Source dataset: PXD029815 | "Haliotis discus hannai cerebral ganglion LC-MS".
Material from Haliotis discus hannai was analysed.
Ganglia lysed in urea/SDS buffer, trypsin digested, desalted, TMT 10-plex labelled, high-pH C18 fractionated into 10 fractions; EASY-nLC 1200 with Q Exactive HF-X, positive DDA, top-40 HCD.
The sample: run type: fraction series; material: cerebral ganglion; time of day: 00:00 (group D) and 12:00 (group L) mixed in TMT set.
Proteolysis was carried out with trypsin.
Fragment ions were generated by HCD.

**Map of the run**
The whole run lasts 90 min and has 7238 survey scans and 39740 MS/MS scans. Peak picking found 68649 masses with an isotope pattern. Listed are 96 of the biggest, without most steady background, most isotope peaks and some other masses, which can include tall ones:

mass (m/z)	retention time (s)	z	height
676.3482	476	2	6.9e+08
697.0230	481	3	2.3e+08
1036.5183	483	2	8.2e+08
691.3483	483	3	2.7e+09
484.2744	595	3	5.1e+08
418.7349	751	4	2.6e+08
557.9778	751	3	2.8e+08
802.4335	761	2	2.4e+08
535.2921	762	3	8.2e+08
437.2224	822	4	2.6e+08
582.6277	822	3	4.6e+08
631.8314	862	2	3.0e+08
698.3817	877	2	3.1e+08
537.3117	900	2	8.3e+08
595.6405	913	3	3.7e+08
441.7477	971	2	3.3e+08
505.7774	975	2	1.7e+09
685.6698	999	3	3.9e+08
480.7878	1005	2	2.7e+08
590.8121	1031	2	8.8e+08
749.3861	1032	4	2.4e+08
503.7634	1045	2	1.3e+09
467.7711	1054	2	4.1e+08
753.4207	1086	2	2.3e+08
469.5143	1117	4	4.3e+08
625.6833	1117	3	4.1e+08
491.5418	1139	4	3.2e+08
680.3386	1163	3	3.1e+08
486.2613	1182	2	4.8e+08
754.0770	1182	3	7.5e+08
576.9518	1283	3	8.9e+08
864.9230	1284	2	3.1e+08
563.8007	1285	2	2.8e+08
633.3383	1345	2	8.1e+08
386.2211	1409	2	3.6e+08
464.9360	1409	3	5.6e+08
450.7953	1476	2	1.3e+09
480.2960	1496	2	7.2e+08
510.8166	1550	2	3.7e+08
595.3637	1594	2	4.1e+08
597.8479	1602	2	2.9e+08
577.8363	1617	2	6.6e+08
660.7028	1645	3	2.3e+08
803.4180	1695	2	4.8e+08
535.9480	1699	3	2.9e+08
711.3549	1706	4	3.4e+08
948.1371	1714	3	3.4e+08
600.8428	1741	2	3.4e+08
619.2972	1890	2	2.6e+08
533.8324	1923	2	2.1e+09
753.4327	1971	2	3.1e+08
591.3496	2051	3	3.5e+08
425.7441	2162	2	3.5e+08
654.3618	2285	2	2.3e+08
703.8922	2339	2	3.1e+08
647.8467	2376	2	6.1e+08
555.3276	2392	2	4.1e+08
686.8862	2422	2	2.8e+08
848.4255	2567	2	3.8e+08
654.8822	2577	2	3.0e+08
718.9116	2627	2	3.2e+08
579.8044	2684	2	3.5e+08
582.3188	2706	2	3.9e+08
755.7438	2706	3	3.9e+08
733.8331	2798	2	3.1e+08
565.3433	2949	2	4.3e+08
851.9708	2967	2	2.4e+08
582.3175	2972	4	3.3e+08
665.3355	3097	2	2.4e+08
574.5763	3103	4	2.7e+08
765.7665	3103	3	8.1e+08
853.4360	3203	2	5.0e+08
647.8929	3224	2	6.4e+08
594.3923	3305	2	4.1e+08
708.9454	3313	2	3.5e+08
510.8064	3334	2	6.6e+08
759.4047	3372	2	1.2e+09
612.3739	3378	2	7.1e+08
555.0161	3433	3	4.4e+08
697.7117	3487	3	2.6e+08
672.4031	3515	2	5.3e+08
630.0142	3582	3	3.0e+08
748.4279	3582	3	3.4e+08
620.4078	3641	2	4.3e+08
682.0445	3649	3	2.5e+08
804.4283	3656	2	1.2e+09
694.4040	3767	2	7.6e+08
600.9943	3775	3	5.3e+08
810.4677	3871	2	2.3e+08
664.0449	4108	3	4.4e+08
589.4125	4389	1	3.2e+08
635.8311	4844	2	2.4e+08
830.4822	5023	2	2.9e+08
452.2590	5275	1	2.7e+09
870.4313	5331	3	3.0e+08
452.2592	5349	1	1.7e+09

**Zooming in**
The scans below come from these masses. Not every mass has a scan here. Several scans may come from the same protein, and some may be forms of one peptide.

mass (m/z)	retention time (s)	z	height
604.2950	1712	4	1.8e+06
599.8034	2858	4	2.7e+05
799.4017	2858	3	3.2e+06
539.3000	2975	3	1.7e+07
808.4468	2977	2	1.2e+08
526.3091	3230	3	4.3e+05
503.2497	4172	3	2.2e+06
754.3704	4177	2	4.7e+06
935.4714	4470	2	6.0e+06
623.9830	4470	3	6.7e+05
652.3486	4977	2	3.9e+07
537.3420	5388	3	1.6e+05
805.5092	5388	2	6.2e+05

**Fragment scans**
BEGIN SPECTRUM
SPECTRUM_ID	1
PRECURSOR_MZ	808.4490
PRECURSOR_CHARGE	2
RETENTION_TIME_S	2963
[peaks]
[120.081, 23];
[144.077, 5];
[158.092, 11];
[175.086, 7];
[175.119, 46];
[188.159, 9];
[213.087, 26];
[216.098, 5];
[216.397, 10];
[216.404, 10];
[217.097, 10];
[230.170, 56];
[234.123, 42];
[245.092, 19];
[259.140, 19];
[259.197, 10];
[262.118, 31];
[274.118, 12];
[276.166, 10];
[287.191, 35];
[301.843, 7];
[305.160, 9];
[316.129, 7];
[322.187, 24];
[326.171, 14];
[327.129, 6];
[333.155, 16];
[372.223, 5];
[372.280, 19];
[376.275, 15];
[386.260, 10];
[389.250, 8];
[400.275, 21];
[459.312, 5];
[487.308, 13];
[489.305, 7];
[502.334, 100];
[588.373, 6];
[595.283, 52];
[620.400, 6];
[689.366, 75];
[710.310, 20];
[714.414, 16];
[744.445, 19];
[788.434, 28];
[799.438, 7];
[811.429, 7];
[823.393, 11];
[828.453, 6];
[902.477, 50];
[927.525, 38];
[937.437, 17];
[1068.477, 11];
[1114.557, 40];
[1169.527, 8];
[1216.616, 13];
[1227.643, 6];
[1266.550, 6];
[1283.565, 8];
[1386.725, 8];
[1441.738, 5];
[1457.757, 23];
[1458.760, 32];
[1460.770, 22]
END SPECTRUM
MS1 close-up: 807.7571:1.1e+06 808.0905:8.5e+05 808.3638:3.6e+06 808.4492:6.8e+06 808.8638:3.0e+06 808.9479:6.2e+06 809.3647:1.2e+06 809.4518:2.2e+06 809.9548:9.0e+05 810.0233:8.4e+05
Fragment annotation: 175.119 y1 +R | 276.166 y2 +T | 389.250 y3 +I | 502.334 y4 +I | 714.414 y6 +PD | 828.453 y7 +N | 927.525 y8 +V | 1216.616 y11 +SSD | 287.191 b1 +[TMT6plex]-G | 400.275 b2 +L | 487.308 b3 +S | 689.366 b5 +SD | 788.434 b6 +V | 902.477 b7 +N | 1114.557 b9 +PD | 1227.643 b10 +I | 158.092 y1-NH3 | 259.140 y2-NH3 | 372.223 y3-NH3 | 811.429 y7-NH3 | 259.197 a1 | 372.280 a2 | 459.312 a3 | 799.438 precursor-H2O^2 | 213.087 internal PD | 326.171 internal PDI | 327.129 internal NPD | 230.170 tag ion
What it could be: {"[TMT6plex]-GLSSDVNPDIITR": "99%"}

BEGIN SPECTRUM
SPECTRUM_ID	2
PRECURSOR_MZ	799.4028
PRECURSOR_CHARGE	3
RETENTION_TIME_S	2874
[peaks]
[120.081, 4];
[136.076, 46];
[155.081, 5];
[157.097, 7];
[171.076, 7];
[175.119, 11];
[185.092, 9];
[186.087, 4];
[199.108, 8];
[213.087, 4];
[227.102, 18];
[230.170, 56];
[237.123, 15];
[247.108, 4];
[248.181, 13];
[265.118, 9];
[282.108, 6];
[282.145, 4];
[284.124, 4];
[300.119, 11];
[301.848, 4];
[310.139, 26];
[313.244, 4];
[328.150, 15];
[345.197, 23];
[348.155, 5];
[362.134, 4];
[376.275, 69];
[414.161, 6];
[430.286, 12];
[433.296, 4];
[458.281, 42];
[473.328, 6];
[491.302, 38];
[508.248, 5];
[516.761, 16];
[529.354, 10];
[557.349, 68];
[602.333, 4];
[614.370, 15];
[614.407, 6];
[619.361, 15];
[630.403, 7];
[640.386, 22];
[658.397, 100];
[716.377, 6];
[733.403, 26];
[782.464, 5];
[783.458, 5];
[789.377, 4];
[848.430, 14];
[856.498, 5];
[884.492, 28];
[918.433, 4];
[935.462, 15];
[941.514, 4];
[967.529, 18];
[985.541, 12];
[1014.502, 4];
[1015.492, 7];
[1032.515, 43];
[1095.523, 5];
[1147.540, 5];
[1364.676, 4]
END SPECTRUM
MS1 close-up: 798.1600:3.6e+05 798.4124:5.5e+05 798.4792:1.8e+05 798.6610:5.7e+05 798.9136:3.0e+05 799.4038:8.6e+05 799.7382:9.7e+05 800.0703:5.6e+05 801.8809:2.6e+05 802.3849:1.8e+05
Fragment annotation: 376.275 y1 +K[TMT6plex] | 491.302 y2 +D | 619.361 y3 +Q | 733.403 y4 +N | 848.430 y5 +D | 935.462 y6 +S | 1032.515 y7 +P | 516.761 y7^2 | 1147.540 y8 +D | 345.197 b1 +[TMT6plex]-D | 458.281 b2 +L | 557.349 b3 +V | 658.397 b4 +T | 884.492 b6 +PE | 985.541 b7 +T | 1364.676 b10 +YTD | 602.333 y3-NH3 | 716.377 y4-NH3 | 918.433 y6-NH3 | 1014.502 y7-H2O | 1015.492 y7-NH3 | 508.248 y7-NH3^2 | 640.386 b4-H2O | 967.529 b7-H2O | 430.286 a2 | 529.354 a3 | 630.403 a4 | 856.498 a6 | 157.097 internal PS-CO | 185.092 internal PS | 199.108 internal TP | 213.087 internal DP | 227.102 internal PE | 237.123 internal TY-CO | 247.108 internal TY-H2O | 265.118 internal TY | 282.108 internal DPS-H2O | 300.119 internal DPS | 310.139 internal TPE-H2O | 328.150 internal TPE | 414.161 internal PSDN | 136.076 Imm-Y | 230.170 tag ion
What it could be: {"[TMT6plex]-DLVTPETYTDPSDNQDK[TMT6plex]": "99%"}

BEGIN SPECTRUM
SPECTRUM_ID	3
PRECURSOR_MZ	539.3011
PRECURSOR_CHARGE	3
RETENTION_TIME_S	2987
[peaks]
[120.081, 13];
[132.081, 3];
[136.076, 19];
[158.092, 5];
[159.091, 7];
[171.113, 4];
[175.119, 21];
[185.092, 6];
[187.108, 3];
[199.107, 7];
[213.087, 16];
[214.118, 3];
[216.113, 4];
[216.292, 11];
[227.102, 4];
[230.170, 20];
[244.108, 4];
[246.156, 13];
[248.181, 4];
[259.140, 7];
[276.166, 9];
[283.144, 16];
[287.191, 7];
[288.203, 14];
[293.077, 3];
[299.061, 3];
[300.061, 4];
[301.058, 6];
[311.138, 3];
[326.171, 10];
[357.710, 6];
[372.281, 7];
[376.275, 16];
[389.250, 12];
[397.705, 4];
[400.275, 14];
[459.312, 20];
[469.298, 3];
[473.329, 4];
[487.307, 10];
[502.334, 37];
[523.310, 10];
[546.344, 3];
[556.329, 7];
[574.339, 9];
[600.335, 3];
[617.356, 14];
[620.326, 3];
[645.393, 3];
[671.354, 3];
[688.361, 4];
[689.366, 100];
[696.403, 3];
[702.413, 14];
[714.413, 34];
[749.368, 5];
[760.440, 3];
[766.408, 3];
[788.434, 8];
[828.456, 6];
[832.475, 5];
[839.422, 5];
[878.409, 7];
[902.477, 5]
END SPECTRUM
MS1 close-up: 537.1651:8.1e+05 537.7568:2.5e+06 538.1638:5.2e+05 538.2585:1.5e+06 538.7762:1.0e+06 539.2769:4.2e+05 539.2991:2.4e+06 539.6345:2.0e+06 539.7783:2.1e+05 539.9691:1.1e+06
The same neutral mass as scan 1, at another charge and at about the same time. Recurring here: that scan's b6, b7, y1, y2, y3, y4, y6 and y7.
Fragment annotation: 175.119 y1 +R | 276.166 y2 +T | 389.250 y3 +I | 502.334 y4 +I | 617.356 y5 +D | 714.413 y6 +P | 357.710 y6^2 | 828.456 y7 +N | 287.191 b1 +[TMT6plex]-G | 400.275 b2 +L | 487.307 b3 +S | 574.339 b4 +S | 689.366 b5 +D | 788.434 b6 +V | 902.477 b7 +N | 158.092 y1-NH3 | 259.140 y2-NH3 | 600.335 y5-NH3 | 696.403 y6-H2O | 469.298 b3-H2O | 556.329 b4-H2O | 671.354 b5-H2O | 372.281 a2 | 459.312 a3 | 546.344 a4 | 760.440 a6 | 185.092 internal PD-CO | 213.087 internal PD | 214.118 internal VN | 326.171 internal PDI | 230.170 tag ion
What it could be: {"[TMT6plex]-GLSSDVNPDIITR": "99%"}

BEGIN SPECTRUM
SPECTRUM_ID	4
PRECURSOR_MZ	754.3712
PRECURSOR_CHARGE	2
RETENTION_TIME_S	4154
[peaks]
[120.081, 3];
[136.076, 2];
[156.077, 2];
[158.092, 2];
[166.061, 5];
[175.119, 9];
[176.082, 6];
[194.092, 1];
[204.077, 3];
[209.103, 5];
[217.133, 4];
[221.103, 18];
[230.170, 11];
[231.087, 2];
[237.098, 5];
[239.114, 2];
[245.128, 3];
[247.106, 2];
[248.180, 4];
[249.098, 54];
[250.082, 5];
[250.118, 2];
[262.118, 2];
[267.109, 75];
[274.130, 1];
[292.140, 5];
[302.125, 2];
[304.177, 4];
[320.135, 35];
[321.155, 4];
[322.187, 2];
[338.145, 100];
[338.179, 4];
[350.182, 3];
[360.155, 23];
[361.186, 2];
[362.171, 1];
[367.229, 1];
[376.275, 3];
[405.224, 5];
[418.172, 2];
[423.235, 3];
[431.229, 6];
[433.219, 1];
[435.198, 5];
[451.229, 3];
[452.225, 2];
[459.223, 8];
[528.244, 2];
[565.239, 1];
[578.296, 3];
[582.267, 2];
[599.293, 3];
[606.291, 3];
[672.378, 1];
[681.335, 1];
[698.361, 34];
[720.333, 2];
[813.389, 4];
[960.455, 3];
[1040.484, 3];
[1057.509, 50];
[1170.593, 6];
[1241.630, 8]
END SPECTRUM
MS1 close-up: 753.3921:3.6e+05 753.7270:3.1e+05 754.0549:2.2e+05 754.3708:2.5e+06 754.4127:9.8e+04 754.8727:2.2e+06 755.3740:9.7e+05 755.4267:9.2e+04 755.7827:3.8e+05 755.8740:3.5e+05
Fragment annotation: 175.119 y1 +R | 338.179 y2 +Y | 452.225 y3 +N | 599.293 y4 +F | 698.361 y5 +V | 813.389 y6 +D | 960.455 y7 +F | 1057.509 y8 +P | 1170.593 y9 +I | 1241.630 y10 +A | 267.109 b2 +EH | 338.145 b3 +A | 451.229 b4 +I | 158.092 y1-NH3 | 321.155 y2-NH3 | 435.198 y3-NH3 | 582.267 y4-NH3 | 681.335 y5-NH3 | 1040.484 y8-NH3 | 249.098 b2-H2O | 320.135 b3-H2O | 433.219 b4-H2O | 239.114 a2 | 423.235 a4 | 209.103 internal HA | 217.133 internal PF-CO | 245.128 internal PF | 262.118 internal FN | 322.187 internal HAI | 360.155 internal PFD | 361.186 internal VFN | 362.171 internal FDV | 459.223 internal PFDV | 606.291 internal PFDVF | 720.333 internal PFDVFN | 120.081 Imm-F | 136.076 Imm-Y
What it could be: {"EHAIPFDVFNYR": "99%"}

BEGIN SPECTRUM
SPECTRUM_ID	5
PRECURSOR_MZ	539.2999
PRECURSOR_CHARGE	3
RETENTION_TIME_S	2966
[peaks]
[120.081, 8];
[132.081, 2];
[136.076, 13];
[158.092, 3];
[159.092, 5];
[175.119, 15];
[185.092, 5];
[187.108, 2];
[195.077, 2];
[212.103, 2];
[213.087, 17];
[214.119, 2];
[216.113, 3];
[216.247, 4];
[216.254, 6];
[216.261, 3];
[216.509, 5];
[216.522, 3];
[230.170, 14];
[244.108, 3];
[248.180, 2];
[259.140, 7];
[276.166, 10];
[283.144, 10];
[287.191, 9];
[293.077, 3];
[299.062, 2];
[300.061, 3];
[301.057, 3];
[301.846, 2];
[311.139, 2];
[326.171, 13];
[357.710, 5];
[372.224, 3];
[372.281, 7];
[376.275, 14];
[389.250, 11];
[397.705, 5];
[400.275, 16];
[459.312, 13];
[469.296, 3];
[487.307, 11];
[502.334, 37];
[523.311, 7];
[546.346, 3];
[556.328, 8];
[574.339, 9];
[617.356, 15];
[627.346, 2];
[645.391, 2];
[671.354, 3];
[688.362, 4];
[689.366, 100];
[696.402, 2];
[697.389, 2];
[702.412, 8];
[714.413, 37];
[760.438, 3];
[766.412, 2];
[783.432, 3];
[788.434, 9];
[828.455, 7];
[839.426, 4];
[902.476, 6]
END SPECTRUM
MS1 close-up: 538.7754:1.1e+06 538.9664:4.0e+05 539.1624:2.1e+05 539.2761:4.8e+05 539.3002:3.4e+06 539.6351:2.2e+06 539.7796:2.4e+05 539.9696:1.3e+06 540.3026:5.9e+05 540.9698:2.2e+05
Same precursor as scan 3 and at about the same time. Shared peaks include scan 3's y1, y2, y3, y4, y5, y6, y6^2 and y7.
Fragment annotation: 175.119 y1 +R | 276.166 y2 +T | 389.250 y3 +I | 502.334 y4 +I | 617.356 y5 +D | 714.413 y6 +P | 357.710 y6^2 | 828.455 y7 +N | 287.191 b1 +[TMT6plex]-G | 400.275 b2 +L | 487.307 b3 +S | 574.339 b4 +S | 689.366 b5 +D | 788.434 b6 +V | 902.476 b7 +N | 158.092 y1-NH3 | 259.140 y2-NH3 | 372.224 y3-NH3 | 696.402 y6-H2O | 697.389 y6-NH3 | 469.296 b3-H2O | 556.328 b4-H2O | 671.354 b5-H2O | 372.281 a2 | 459.312 a3 | 546.346 a4 | 760.438 a6 | 185.092 internal PD-CO | 212.103 internal NP | 213.087 internal PD | 214.119 internal VN | 326.171 internal PDI | 230.170 tag ion
What it could be: {"[TMT6plex]-GLSSDVNPDIITR": "99%"}

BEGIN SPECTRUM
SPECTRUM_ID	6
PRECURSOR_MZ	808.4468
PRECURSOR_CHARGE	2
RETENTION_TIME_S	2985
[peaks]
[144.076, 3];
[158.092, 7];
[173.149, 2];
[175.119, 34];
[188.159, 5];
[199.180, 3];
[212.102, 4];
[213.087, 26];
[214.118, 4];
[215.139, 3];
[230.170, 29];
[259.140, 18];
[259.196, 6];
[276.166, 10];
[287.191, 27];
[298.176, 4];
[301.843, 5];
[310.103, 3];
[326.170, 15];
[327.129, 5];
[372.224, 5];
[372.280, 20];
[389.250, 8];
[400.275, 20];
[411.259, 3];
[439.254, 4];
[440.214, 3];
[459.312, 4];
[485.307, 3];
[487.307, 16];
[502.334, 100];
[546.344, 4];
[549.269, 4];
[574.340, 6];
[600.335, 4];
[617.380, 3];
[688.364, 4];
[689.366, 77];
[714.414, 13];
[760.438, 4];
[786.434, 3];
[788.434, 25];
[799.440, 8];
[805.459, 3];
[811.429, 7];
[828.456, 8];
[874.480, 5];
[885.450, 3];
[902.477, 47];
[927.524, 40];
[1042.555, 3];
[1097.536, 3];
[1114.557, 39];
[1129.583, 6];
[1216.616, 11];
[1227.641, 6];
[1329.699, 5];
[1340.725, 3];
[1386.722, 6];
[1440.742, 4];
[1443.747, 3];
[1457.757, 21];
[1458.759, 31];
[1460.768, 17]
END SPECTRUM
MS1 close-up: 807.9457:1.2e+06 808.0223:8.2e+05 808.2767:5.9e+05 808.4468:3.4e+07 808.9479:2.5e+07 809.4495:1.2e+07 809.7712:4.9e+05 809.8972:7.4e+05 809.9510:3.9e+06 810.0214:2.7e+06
Same neutral mass as scan 5, at another charge and at about the same time. Shared peaks include scan 5's b6, b7, y1, y2, y3, y4, y6 and y7.
Fragment annotation: 175.119 y1 +R | 276.166 y2 +T | 389.250 y3 +I | 502.334 y4 +I | 714.414 y6 +PD | 828.456 y7 +N | 927.524 y8 +V | 1042.555 y9 +D | 1129.583 y10 +S | 1216.616 y11 +S | 1329.699 y12 +L | 287.191 b1 +[TMT6plex]-G | 400.275 b2 +L | 487.307 b3 +S | 574.340 b4 +S | 689.366 b5 +D | 788.434 b6 +V | 902.477 b7 +N | 1114.557 b9 +PD | 1227.641 b10 +I | 1340.725 b11 +I | 158.092 y1-NH3 | 259.140 y2-NH3 | 372.224 y3-NH3 | 485.307 y4-NH3 | 600.335 y5-NH3 | 811.429 y7-NH3 | 885.450 b7-NH3 | 1097.536 b9-NH3 | 259.196 a1 | 372.280 a2 | 459.312 a3 | 546.344 a4 | 760.438 a6 | 874.480 a7 | 799.440 precursor-H2O^2 | 212.102 internal NP | 213.087 internal PD | 214.118 internal VN | 215.139 internal IT | 326.170 internal PDI | 327.129 internal NPD | 439.254 internal PDII | 440.214 internal NPDI | 230.170 tag ion
What it could be: {"[TMT6plex]-GLSSDVNPDIITR": "99%"}

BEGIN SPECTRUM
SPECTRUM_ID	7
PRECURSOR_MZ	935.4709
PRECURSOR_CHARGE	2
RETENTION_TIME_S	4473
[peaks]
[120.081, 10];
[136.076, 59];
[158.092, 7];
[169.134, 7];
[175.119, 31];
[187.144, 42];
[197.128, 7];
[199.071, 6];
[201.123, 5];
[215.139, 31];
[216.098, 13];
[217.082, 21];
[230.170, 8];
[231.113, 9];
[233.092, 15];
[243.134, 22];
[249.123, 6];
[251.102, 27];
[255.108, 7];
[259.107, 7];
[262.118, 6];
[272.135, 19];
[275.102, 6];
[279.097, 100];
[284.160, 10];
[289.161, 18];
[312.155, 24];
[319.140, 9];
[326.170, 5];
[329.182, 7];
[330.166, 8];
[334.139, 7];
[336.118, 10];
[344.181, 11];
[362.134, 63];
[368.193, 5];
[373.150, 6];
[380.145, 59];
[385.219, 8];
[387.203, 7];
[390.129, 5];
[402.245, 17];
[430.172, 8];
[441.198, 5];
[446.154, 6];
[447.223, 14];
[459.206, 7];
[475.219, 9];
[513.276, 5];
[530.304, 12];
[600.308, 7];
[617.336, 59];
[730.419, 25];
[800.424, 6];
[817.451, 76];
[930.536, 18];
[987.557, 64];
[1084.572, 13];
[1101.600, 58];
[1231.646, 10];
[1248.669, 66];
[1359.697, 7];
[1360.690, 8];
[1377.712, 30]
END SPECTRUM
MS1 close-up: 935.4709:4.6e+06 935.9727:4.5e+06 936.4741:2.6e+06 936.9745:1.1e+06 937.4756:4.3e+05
Fragment annotation: 175.119 y1 +R | 289.161 y2 +N | 402.245 y3 +L | 530.304 y4 +Q | 617.336 y5 +S | 730.419 y6 +I | 817.451 y7 +S | 930.536 y8 +L | 987.557 y9 +G | 1101.600 y10 +N | 1248.669 y11 +F | 1377.712 y12 +E | 279.097 b2 +YD | 380.145 b3 +T | 158.092 y1-NH3 | 272.135 y2-NH3 | 385.219 y3-NH3 | 513.276 y4-NH3 | 600.308 y5-NH3 | 800.424 y7-NH3 | 1084.572 y10-NH3 | 1231.646 y11-NH3 | 1359.697 y12-H2O | 1360.690 y12-NH3 | 362.134 b3-H2O | 475.219 b4-H2O | 251.102 a2 | 187.144 internal TL-CO | 197.128 internal TL-H2O | 199.071 internal DT-H2O | 201.123 internal LS | 215.139 internal TL | 216.098 internal SQ | 217.082 internal DT | 243.134 internal LE | 262.118 internal FN | 312.155 internal DTL-H2O | 319.140 internal FNG | 326.170 internal TLE-H2O | 329.182 internal ISQ | 330.166 internal DTL | 344.181 internal TLE | 459.206 internal DTLE | 120.081 Imm-F | 136.076 Imm-Y
What it could be: {"YDTLEFNGLSISQLNR": "99%"}

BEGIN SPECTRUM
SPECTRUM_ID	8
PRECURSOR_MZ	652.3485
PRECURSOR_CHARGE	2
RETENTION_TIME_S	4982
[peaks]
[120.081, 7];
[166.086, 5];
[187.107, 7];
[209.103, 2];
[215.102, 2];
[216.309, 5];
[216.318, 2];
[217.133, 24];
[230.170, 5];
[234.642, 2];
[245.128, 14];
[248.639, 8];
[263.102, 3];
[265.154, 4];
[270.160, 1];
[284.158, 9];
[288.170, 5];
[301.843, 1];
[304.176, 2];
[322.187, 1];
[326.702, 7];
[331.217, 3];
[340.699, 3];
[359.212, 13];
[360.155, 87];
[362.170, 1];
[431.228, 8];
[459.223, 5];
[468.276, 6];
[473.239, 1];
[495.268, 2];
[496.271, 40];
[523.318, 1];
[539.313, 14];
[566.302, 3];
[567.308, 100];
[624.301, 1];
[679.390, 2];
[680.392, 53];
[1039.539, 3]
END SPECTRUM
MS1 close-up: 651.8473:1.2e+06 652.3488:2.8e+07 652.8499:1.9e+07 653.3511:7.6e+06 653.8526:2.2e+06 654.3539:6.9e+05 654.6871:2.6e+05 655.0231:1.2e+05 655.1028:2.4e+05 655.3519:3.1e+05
Fragment annotation: 166.086 y1 +F | 265.154 y2 +V | 624.301 y5 +PFD | 473.239 y8^2 +HAI | 359.212 b1 +[TMT6plex]-E | 496.271 b2 +H | 567.308 b3 +A | 680.392 b4 +I | 340.699 b4^2 | 1039.539 b7 +PFD | 362.170 y3-H2O | 331.217 a1 | 468.276 a2 | 539.313 a3 | 187.107 internal DV-CO | 209.103 internal HA | 215.102 internal DV | 217.133 internal PF-CO | 245.128 internal PF | 263.102 internal FD | 322.187 internal HAI | 360.155 internal PFD | 459.223 internal PFDV | 120.081 Imm-F | 230.170 tag ion
What it could be: {"[TMT6plex]-EHAIPFDVF": "99%"}

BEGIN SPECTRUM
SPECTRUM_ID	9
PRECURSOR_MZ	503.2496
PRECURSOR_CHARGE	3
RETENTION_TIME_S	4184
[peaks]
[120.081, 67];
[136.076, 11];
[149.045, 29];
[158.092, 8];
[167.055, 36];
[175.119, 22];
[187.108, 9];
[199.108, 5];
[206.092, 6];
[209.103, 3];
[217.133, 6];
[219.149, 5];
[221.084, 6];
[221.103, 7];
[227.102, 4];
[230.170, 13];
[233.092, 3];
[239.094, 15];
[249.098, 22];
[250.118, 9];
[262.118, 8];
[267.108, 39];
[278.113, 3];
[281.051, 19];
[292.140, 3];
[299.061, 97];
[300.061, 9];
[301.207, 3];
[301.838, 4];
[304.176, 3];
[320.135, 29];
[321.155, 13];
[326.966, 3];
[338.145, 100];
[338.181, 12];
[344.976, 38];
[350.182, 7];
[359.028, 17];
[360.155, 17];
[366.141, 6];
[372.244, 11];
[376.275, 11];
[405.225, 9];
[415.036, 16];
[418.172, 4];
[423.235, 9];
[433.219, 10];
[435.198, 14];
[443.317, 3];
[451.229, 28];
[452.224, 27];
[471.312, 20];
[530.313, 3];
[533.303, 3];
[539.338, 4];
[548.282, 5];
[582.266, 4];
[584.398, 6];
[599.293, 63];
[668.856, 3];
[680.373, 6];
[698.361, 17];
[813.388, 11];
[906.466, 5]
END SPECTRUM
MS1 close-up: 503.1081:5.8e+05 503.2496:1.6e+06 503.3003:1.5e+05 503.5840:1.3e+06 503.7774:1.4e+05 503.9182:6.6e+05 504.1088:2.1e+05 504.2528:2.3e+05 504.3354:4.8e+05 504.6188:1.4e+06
The same neutral mass as scan 4, in a different charge state and at about the same time. The peaks in common include scan 4's b3, b4, y1, y2, y3, y4, y5 and y6.
Fragment annotation: 175.119 y1 +R | 338.181 y2 +Y | 452.224 y3 +N | 599.293 y4 +F | 698.361 y5 +V | 813.388 y6 +D | 267.108 b2 +EH | 338.145 b3 +A | 451.229 b4 +I | 548.282 b5 +P | 158.092 y1-NH3 | 321.155 y2-NH3 | 435.198 y3-NH3 | 582.266 y4-NH3 | 249.098 b2-H2O | 320.135 b3-H2O | 433.219 b4-H2O | 423.235 a4 | 209.103 internal HA | 250.118 internal NY-CO | 262.118 internal FN | 278.113 internal NY | 360.155 internal PFD | 120.081 Imm-F | 136.076 Imm-Y
What it could be: {"EHAIPFDVFNYR": "99%"}

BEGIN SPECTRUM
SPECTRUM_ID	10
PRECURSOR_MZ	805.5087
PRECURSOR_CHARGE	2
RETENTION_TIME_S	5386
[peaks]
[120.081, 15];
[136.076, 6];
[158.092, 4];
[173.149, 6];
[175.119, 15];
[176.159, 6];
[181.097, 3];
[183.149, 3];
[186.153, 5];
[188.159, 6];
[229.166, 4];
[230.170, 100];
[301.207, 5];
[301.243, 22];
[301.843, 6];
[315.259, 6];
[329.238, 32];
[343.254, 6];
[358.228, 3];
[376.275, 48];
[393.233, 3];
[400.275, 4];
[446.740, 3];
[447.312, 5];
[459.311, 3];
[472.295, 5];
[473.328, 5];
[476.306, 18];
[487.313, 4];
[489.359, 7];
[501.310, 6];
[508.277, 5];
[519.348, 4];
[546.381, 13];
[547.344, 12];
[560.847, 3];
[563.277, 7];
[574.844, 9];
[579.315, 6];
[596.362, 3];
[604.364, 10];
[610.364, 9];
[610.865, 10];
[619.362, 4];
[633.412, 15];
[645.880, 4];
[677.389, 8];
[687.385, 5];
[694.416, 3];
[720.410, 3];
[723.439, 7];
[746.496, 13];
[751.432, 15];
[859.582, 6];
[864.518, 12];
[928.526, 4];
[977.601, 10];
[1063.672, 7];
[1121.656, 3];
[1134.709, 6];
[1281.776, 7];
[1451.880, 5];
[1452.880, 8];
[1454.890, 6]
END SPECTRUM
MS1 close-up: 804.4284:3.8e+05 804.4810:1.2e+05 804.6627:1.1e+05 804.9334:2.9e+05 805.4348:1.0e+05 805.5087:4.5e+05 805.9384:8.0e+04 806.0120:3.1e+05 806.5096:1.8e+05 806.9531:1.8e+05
Fragment annotation: 376.275 y1 +K[TMT6plex] | 489.359 y2 +I | 546.381 y3 +G | 633.412 y4 +S | 746.496 y5 +L | 859.582 y6 +L | 1063.672 y8 +GF | 1134.709 y9 +A | 1281.776 y10 +F | 329.238 b1 +[TMT6plex]-V | 476.306 b2 +F | 547.344 b3 +A | 604.364 b4 +G | 751.432 b5 +F | 864.518 b6 +L | 977.601 b7 +L | 1121.656 b9 +SG | 301.243 a1 | 519.348 a3 | 723.439 a5 | 120.081 Imm-F | 230.170 tag ion
What it could be: {"[TMT6plex]-VFAGFLLSGIK[TMT6plex]": "99%"}

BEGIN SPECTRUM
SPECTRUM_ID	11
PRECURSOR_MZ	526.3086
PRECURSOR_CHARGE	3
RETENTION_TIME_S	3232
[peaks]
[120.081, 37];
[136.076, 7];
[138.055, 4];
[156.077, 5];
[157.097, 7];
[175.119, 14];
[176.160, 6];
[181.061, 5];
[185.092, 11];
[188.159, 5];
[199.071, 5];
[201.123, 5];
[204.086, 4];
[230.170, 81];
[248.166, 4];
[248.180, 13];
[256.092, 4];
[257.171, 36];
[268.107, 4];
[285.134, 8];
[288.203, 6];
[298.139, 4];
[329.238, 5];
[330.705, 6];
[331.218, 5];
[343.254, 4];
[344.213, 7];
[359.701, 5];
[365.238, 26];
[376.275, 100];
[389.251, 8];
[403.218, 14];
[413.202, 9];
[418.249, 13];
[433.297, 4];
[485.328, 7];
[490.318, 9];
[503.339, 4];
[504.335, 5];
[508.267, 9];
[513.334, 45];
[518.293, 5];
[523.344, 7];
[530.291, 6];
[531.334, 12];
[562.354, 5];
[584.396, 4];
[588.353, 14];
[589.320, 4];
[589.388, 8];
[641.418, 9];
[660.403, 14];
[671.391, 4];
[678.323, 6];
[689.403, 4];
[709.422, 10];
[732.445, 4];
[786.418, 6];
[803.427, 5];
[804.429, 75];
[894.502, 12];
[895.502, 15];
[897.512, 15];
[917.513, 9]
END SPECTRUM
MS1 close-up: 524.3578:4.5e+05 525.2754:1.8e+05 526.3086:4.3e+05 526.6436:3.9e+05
Fragment annotation: 376.275 y1 +K[TMT6plex] | 513.334 y2 +H | 257.171 y2^2 | 660.403 y3 +F | 330.705 y3^2 | 331.218 b1 +[TMT6plex]-T | 418.249 b2 +S | 531.334 b3 +L | 588.353 b4 +G | 689.403 b5 +T | 804.429 b6 +D | 917.513 b7 +I | 671.391 b5-H2O | 786.418 b6-H2O | 503.339 a3 | 201.123 internal SL | 285.134 internal FH | 120.081 Imm-F | 230.170 tag ion
What it could be: {"[TMT6plex]-TSLGTDIFHK[TMT6plex]": "99%"}

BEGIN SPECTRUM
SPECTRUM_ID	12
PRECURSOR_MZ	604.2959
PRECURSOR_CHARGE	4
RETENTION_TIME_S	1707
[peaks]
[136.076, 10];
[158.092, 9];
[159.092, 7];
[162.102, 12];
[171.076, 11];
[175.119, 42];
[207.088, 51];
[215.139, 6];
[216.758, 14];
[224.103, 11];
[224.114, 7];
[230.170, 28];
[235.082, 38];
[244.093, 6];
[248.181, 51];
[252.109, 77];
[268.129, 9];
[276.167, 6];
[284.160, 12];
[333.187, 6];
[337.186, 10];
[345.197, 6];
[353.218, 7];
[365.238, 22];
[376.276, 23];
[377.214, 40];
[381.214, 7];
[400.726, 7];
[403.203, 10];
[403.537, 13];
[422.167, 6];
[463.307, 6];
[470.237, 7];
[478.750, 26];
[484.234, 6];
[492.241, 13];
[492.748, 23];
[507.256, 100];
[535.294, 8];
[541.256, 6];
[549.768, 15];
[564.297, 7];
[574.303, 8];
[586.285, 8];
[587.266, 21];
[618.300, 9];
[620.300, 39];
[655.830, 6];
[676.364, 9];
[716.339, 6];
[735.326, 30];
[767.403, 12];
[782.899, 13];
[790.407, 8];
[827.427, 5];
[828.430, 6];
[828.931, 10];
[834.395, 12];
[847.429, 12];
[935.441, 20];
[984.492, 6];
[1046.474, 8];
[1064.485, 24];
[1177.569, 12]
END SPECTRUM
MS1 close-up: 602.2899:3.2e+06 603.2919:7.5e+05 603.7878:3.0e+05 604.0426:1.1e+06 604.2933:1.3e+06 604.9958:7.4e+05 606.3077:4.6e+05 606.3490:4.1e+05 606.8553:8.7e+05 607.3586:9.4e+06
Fragment annotation: 175.119 y1 +R | 276.167 y2 +T | 377.214 y3 +T | 492.241 y4 +D | 620.300 y5 +Q | 735.326 y6 +D | 834.395 y7 +V | 935.441 y8 +T | 1064.485 y9 +E | 1177.569 y10 +I | 549.768 b7^2 | 618.300 b8^2 +H | 158.092 y1-NH3 | 1046.474 y9-H2O | 541.256 b7-NH3^2 | 136.076 Imm-Y | 159.092 Imm-W | 230.170 tag ion
What it could be: {"[TMT6plex]-HNPWYNGHIETVDQDTTR isolated at M+2": "98%"}

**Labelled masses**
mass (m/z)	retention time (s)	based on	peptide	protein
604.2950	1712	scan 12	[TMT6plex]-HNPWYNGHIETVDQDTTR isolated at M+2	Hemocyanin type 1 (A0A7R6RYX0)
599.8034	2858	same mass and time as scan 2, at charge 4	[TMT6plex]-DLVTPETYTDPSDNQDK[TMT6plex]	Hemocyanin type 1 (A0A7R6RYX0)
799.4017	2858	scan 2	[TMT6plex]-DLVTPETYTDPSDNQDK[TMT6plex]	Hemocyanin type 1 (A0A7R6RYX0)
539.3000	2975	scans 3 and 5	[TMT6plex]-GLSSDVNPDIITR	Hemocyanin type 1 (A0A7R6RYX0)
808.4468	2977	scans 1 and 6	[TMT6plex]-GLSSDVNPDIITR	Hemocyanin type 1 (A0A7R6RYX0)
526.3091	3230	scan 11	[TMT6plex]-TSLGTDIFHK[TMT6plex]	Hemocyanin type 1 (A0A7R6RYX0)
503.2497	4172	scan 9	EHAIPFDVFNYR	Hemocyanin type 1 (A0A7R6RYX0)
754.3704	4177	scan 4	EHAIPFDVFNYR	Hemocyanin type 1 (A0A7R6RYX0)
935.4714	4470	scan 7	YDTLEFNGLSISQLNR	Hemocyanin type 1 (A0A7R6RYX0)
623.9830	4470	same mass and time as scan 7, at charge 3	YDTLEFNGLSISQLNR	Hemocyanin type 1 (A0A7R6RYX0)
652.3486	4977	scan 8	[TMT6plex]-EHAIPFDVF	Hemocyanin type 1 (A0A7R6RYX0)
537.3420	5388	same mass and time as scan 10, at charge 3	[TMT6plex]-VFAGFLLSGIK[TMT6plex]	Hemocyanin type 1 (A0A7R6RYX0)
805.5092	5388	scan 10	[TMT6plex]-VFAGFLLSGIK[TMT6plex]	Hemocyanin type 1 (A0A7R6RYX0)

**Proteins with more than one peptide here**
- Scans 1, 2, 3, 4, 5, 6, 7, 8, 9, 10, 11 and 12: 8 peptides of Hemocyanin type 1 (A0A7R6RYX0, Haliotis discus). These scans cover residues 956-990, 1102-1126, 1133-1148, 1159-1169 and 1239-1248 of its 3420 residues.